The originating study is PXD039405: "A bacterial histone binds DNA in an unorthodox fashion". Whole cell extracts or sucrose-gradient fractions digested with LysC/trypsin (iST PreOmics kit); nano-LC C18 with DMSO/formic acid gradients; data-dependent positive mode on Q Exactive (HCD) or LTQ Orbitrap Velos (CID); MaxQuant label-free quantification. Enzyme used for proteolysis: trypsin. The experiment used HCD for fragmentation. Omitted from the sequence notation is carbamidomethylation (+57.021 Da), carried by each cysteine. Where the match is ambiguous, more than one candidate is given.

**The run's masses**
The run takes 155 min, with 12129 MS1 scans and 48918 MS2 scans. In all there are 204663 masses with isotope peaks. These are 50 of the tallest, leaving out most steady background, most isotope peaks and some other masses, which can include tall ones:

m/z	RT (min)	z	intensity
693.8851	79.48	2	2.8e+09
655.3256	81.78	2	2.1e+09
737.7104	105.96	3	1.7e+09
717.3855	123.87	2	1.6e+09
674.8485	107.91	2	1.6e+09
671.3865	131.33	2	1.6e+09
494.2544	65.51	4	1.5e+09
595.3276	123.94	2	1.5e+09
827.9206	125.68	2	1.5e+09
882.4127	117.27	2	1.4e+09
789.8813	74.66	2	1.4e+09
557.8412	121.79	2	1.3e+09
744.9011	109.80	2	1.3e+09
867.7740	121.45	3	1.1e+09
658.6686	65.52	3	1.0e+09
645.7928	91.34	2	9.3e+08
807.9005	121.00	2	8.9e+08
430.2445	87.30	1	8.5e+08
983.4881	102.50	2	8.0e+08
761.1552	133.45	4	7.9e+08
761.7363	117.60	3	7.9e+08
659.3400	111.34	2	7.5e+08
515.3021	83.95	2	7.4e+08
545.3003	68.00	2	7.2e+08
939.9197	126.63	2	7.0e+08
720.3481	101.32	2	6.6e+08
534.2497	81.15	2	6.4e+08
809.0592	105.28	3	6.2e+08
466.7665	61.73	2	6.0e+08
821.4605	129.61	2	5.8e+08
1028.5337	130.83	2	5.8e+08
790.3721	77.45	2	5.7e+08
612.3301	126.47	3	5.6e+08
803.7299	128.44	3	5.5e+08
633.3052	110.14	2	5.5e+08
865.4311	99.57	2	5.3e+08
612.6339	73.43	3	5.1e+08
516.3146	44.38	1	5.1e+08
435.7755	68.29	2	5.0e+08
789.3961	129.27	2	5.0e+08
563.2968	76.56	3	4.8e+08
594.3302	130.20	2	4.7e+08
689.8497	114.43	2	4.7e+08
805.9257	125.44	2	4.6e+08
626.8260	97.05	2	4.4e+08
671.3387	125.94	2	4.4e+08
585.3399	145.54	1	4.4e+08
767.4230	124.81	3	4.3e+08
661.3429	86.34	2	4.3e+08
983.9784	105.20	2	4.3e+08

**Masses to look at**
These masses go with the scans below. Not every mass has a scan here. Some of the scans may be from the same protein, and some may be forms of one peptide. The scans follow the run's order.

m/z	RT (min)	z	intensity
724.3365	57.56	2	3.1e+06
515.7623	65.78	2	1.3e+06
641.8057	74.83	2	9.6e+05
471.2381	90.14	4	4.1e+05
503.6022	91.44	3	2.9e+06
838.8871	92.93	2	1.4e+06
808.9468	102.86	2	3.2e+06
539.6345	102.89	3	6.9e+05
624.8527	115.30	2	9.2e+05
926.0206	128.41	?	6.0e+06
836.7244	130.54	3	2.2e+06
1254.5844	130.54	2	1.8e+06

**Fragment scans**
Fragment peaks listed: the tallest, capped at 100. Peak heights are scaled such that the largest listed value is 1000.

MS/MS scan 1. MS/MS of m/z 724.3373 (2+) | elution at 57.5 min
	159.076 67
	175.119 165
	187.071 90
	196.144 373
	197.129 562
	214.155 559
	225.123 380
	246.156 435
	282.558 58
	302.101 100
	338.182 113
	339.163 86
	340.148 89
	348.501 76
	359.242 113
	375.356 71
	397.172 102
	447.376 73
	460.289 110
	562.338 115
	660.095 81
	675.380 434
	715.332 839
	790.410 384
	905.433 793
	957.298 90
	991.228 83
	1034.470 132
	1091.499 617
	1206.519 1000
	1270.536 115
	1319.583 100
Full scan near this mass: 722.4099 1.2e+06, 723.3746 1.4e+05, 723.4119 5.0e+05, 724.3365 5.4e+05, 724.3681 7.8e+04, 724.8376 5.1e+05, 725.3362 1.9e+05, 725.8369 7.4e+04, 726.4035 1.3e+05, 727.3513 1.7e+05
Identified fragments:
159.076  internal-GE-CO
175.119  y1
187.071  internal-GE
214.155  a2
225.123  b2-NH3
246.156  y2
339.163  b3-H2O
340.148  b3-NH3
359.242  y3
397.172  b4-NH3
460.289  y4
675.380  y6
715.332  precursor-H2O++
790.410  y7
905.433  y8
1034.470  y9
1091.499  y10
1206.519  y11
Candidate sequences: {"QLDGEDDNTTIAR": "99%"}
Protein: Uncharacterized protein (Bd0485, Q6MQI1)

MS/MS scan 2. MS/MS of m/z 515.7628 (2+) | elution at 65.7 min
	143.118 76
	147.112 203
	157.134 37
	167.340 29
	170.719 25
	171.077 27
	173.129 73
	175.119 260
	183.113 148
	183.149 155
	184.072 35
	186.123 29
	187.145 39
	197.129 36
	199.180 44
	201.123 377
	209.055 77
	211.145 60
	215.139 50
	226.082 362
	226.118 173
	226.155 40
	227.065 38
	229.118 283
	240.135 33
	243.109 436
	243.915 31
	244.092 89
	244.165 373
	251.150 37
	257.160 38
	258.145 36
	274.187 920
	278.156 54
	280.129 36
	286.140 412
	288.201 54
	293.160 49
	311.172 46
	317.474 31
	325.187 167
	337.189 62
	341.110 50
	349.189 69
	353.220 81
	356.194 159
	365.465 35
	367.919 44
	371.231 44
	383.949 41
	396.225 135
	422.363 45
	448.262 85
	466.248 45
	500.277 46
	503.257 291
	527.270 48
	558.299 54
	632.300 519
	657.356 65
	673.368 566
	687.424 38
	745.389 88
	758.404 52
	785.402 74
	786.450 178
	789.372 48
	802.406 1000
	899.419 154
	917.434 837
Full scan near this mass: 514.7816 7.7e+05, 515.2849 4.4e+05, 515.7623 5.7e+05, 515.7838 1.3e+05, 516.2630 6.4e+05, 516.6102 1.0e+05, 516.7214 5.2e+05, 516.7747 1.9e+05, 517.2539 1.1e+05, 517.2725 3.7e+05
Identified fragments:
175.119  y1
201.123  a2
226.082  internal-EN-H2O
229.118  b2
244.092  internal-EN
257.160  y2-NH3
258.145  a3
274.187  y2
286.140  b3
503.257  y4
632.300  y5
745.389  y6
802.406  y7
899.419  y8-H2O
917.434  y8
Candidate sequences: {"IDGLENDVR": "99%"}
Protein: Uncharacterized protein (Bd0485, Q6MQI1)

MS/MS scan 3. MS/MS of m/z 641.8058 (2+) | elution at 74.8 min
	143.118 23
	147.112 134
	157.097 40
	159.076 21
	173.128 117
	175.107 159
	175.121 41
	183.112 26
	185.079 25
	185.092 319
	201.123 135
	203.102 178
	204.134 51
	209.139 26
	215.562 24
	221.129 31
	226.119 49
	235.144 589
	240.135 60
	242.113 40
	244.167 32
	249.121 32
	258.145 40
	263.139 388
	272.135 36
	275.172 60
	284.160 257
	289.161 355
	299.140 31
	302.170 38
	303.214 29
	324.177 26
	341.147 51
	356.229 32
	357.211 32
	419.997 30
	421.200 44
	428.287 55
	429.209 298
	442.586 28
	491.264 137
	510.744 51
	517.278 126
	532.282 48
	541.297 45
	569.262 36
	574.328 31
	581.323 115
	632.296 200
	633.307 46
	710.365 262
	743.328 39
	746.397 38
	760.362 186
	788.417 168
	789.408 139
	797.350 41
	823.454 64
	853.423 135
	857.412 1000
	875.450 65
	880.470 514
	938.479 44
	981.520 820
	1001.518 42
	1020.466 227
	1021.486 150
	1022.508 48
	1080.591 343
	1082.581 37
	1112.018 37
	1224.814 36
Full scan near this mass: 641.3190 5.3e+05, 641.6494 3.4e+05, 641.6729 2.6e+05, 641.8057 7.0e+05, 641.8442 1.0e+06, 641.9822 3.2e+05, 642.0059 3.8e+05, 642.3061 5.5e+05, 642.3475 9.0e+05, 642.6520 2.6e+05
Identified fragments:
175.121  y1
235.144  a2
263.139  b2
272.135  y2-NH3
289.161  y2
341.147  internal-PQD
429.209  y7++
510.744  y8++
517.278  y4
632.296  y5
633.307  b5-H2O
743.328  y6-NH3
760.362  y6
857.412  y7
1020.466  y8
Candidate sequences: {"VYYPQDLDNR": "99%"}
Protein: tRNA pseudouridine synthase A (truA, Q6MQH6)

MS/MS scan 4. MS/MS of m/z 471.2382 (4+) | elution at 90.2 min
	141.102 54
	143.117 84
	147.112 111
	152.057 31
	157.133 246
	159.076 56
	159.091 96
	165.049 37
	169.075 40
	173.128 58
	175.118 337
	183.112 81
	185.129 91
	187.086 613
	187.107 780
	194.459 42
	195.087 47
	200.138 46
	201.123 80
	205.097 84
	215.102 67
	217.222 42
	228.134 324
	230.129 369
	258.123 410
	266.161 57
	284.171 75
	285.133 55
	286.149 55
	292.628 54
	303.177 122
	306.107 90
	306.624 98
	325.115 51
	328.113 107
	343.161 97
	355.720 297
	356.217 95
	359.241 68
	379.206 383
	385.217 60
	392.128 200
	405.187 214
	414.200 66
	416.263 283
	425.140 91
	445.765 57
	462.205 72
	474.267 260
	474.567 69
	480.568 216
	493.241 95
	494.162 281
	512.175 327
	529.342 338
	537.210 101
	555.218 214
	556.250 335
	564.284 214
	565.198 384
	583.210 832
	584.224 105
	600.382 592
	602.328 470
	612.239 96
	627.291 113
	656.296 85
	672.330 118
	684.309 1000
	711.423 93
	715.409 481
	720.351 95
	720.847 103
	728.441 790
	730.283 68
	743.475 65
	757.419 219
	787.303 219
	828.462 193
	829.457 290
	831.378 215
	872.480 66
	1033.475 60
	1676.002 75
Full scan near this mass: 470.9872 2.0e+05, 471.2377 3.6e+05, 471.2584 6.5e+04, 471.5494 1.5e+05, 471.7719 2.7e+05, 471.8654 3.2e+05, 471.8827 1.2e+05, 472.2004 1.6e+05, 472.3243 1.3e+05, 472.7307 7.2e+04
Identified fragments:
147.112  y1
159.091  immonium W
230.129  a2
258.123  b2
266.161  y2-H2O
284.171  y2
379.206  y7++
385.217  y3
480.568  y13+++
720.351  y13++
720.847  y13++ 13C
757.419  y7
828.462  y8
Candidate sequences: {"AWIAPDDFHATLSATHK with an M+1 precursor": "85%", "something unlisted": "15%"}
Protein: tRNA pseudouridine synthase A (truA, Q6MQH6)

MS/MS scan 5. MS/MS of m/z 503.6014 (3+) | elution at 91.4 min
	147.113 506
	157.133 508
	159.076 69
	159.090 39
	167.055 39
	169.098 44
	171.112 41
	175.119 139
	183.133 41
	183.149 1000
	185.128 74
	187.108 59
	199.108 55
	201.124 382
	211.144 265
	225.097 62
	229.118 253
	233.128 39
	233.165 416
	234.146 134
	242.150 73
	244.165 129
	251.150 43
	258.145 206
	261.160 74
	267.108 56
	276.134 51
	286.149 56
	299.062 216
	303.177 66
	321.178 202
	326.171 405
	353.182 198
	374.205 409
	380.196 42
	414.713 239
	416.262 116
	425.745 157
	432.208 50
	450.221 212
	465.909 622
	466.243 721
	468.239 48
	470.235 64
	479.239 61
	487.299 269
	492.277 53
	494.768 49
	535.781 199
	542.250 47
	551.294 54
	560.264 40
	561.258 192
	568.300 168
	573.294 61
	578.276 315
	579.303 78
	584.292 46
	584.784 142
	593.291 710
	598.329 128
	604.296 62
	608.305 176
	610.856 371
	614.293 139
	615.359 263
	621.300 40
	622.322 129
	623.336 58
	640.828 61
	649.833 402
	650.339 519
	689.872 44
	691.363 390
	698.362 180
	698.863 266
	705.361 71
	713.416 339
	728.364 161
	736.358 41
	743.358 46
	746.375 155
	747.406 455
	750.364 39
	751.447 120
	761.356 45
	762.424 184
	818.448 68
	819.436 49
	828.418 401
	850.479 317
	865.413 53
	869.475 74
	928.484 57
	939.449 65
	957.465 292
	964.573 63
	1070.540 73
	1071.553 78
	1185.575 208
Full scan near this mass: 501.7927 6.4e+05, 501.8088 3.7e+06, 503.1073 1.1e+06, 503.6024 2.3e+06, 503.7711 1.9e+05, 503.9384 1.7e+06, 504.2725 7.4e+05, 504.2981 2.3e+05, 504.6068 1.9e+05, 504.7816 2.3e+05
Identified fragments:
147.113  y1
183.149  a2
211.144  b2
234.146  y2
321.178  y3
326.171  internal-PID
380.196  internal-IEH
414.713  y7++
432.208  y4-H2O
450.221  y4
465.909  y12+++
466.243  y12+++ 13C
470.235  y8-H2O++
479.239  y8++
535.781  y9++
560.264  y5-H2O
561.258  y5-NH3
568.300  internal-PIDIE
578.276  y5
584.292  y10-H2O++
584.784  y10-NH3++
593.291  y10++
640.828  y11-H2O++
649.833  y11++
650.339  y11++ 13C
691.363  y6
698.362  y12++
698.863  y12++ 13C
705.361  internal-PIDIEH
818.448  b7
828.418  y7
939.449  y8-H2O
957.465  y8
1070.540  y9
1185.575  y10
Candidate sequences: {"LPIDIEHLQESSK": "99%"}
Protein: tRNA pseudouridine synthase A (truA, Q6MQH6)

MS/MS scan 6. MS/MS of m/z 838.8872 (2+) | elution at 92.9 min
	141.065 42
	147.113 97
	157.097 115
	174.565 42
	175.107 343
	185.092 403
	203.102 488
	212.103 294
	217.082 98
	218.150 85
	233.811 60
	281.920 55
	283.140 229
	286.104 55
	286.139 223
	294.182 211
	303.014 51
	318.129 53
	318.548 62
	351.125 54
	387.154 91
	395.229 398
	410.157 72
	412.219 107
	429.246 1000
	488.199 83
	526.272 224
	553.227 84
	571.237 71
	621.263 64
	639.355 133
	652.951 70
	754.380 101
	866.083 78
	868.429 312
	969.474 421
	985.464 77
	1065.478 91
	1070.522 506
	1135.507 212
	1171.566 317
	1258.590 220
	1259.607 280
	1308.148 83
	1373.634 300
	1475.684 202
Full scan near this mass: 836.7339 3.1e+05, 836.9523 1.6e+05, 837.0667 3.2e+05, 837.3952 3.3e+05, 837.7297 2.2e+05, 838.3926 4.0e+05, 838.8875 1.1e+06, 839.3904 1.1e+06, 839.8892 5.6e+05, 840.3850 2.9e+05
Identified fragments:
147.113  y1
175.107  a2
185.092  b2-H2O
203.102  b2
217.082  internal-TD
286.139  b3-H2O
294.182  y2
318.129  internal-TTD
395.229  y3
488.199  b5-H2O
526.272  y4
639.355  y5
754.380  y6
868.429  y7
969.474  y8
1070.522  y9
1171.566  y10
1258.590  y11
1373.634  y12
Candidate sequences: {"TTTDSTTTNDLMTFK": "99%"}
Protein: Uncharacterized protein (Bd0485, Q6MQI1)

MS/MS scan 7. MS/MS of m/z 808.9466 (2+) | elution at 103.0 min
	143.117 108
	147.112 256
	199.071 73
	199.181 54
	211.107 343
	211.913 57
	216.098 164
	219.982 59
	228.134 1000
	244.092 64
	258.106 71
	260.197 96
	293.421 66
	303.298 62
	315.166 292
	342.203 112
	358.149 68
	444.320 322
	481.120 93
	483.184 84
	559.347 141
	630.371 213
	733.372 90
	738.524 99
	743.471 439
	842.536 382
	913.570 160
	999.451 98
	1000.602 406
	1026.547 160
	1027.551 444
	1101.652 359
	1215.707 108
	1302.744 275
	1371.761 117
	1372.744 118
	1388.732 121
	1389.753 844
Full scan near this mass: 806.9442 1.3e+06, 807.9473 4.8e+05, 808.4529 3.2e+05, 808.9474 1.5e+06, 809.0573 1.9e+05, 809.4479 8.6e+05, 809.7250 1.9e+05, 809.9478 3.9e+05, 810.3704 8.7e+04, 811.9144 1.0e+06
Identified fragments:
147.112  y1
211.107  b2-NH3
216.098  internal-QS
228.134  b2
260.197  y2
315.166  b3
444.320  y4
559.347  y5
743.471  y7
842.536  y8
913.570  y9
1000.602  y10
1101.652  y11
1215.707  y12
1302.744  y13
1371.761  y14-H2O
1372.744  y14-NH3
1389.753  y14
Candidate sequences: {"VQSSNTSAVLADAIIK": "99%"}
Protein: Uncharacterized protein (Bd0485, Q6MQI1)

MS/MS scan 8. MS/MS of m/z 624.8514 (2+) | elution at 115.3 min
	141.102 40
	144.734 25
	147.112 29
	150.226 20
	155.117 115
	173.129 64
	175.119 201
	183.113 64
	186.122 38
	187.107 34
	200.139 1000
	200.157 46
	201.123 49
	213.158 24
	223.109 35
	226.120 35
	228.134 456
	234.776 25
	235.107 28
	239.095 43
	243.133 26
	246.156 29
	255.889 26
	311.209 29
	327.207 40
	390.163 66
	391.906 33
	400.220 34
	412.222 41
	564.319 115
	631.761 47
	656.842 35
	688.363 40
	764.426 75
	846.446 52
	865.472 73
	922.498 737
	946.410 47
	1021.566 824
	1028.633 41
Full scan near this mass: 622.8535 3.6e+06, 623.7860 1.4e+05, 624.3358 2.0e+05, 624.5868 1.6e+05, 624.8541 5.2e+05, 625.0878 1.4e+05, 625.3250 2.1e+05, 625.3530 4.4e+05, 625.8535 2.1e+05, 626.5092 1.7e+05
Identified fragments:
173.129  internal-SL-CO
175.119  y1
183.113  internal-SL-H2O
200.139  a2
201.123  internal-SL
213.158  internal-IV
228.134  b2
243.133  internal-LE
327.207  b3
400.220  y3-NH3
564.319  y4
764.426  y6
865.472  y7
922.498  y8
1021.566  y9
Candidate sequences: {"NIVGTSLFLER": "99%"}
Protein: tRNA pseudouridine synthase A (truA, Q6MQH6)

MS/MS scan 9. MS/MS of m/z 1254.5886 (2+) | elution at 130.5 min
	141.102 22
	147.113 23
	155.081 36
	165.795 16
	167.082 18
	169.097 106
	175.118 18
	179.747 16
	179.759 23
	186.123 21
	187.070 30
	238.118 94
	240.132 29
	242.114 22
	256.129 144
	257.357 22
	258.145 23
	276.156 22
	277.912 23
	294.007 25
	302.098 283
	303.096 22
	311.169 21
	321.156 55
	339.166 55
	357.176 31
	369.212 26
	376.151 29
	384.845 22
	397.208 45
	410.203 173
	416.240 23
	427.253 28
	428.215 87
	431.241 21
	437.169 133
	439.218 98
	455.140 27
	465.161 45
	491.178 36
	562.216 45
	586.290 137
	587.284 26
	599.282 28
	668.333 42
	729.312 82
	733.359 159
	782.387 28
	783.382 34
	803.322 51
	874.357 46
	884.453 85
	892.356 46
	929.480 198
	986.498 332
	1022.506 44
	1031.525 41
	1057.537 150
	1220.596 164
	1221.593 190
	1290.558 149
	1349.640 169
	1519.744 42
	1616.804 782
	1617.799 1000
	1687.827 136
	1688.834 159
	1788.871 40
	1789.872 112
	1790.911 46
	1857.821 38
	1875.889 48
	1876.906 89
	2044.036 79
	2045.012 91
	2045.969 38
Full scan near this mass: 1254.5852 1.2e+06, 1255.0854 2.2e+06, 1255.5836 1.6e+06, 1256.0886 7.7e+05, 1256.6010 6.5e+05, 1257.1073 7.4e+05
Identified fragments:
141.102  internal-PA-CO
147.113  y1
155.081  internal-PG
169.097  internal-PA
187.070  b2
238.118  internal-PAS-H2O
256.129  internal-PAS
258.145  y2-H2O
276.156  y2
302.098  b3
357.176  internal-PAST
376.151  internal-DYP
397.208  internal-PGIE
428.215  internal-PASTA
437.169  a4
439.218  y3
465.161  b4
491.178  internal-DDYP
562.216  b5
586.290  y4
733.359  y5
803.322  b8-H2O
874.357  b9-H2O
892.356  b9
929.480  y7
986.498  y8
1022.506  y19++
1057.537  y9
1220.596  y10
1221.593  y10 13C
1349.640  y11
1519.744  y13
1616.804  y14
1617.799  y14 13C
1687.827  y15
1688.834  y15 13C
1788.871  y16
1875.889  y17
1876.906  y17 13C
2044.036  y19
Candidate sequences: {"ADDYPASTAPGIEYAGPVFFYEK": "99%"}
Protein: Uncharacterized protein (Bd0485, Q6MQI1)

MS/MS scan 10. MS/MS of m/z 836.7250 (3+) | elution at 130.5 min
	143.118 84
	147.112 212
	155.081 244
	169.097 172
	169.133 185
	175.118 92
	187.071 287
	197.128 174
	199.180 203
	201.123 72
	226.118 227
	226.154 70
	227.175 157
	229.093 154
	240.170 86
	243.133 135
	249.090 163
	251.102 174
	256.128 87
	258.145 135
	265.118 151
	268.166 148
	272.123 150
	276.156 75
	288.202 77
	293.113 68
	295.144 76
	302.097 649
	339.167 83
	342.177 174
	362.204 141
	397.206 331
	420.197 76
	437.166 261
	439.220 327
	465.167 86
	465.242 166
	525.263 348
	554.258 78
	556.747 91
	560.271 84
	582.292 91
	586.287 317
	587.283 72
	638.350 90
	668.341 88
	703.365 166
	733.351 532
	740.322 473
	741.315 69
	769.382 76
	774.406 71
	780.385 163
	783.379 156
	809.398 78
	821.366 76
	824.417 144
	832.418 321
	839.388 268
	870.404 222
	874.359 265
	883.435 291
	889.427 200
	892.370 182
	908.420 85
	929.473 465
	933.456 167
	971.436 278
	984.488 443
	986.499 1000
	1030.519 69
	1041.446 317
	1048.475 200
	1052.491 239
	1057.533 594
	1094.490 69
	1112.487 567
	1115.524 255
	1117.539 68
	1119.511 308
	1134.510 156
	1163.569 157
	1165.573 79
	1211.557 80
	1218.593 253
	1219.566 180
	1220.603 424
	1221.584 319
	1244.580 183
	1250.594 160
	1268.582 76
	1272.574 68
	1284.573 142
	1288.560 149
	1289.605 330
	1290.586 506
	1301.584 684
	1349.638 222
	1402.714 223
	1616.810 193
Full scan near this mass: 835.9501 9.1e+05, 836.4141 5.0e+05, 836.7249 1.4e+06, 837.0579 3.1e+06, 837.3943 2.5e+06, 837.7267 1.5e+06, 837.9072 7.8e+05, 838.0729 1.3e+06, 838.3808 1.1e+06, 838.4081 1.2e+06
The same neutral mass as scan 9, at another charge and at about the same time. Shared peaks include that scan's y4, y5, y7, y8, y9, y10, y11 and y14.
Identified fragments:
147.112  y1
187.071  b2
226.118  internal-APG
256.128  internal-PAS
258.145  y2-H2O
268.166  internal-PGI
276.156  y2
302.097  b3
397.206  internal-PGIE
437.166  a4
439.220  y3
465.167  b4
465.242  y7++
525.263  internal-PASTAP
560.271  internal-PGIEY
586.287  y4
733.351  y5
832.418  y6
874.359  b9-H2O
892.370  b9
929.473  y7
986.499  y8
1057.533  y9
1220.603  y10
1288.560  b13
1349.638  y11
1616.810  y14
Candidate sequences: {"ADDYPASTAPGIEYAGPVFFYEK": "99%"}
Protein: Uncharacterized protein (Bd0485, Q6MQI1)

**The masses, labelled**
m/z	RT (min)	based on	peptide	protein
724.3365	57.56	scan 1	QLDGEDDNTTIAR	Uncharacterized protein (Q6MQI1)
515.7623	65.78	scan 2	IDGLENDVR	Uncharacterized protein (Q6MQI1)
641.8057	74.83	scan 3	VYYPQDLDNR	truA
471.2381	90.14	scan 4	AWIAPDDFHATLSATHK with an M+1 precursor	truA
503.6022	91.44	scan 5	LPIDIEHLQESSK	truA
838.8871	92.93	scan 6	TTTDSTTTNDLMTFK	Uncharacterized protein (Q6MQI1)
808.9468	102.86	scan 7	VQSSNTSAVLADAIIK	Uncharacterized protein (Q6MQI1)
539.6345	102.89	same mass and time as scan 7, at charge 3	VQSSNTSAVLADAIIK	Uncharacterized protein (Q6MQI1)
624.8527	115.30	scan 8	NIVGTSLFLER	truA
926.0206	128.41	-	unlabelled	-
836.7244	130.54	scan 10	ADDYPASTAPGIEYAGPVFFYEK	Uncharacterized protein (Q6MQI1)
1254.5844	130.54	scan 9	ADDYPASTAPGIEYAGPVFFYEK	Uncharacterized protein (Q6MQI1)

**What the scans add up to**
- Scans 1, 2, 6, 7, 9 and 10: 5 peptides of Uncharacterized protein (Bd0485, Q6MQI1). These scans cover residues 138-153, 205-219, 270-305 and 324-332 of its 490 residues.
- Scans 3, 4, 5 and 8: 4 peptides of tRNA pseudouridine synthase A (truA, Q6MQH6). These scans cover residues 98-114, 139-151, 205-215 and 249-258 of its 262 residues.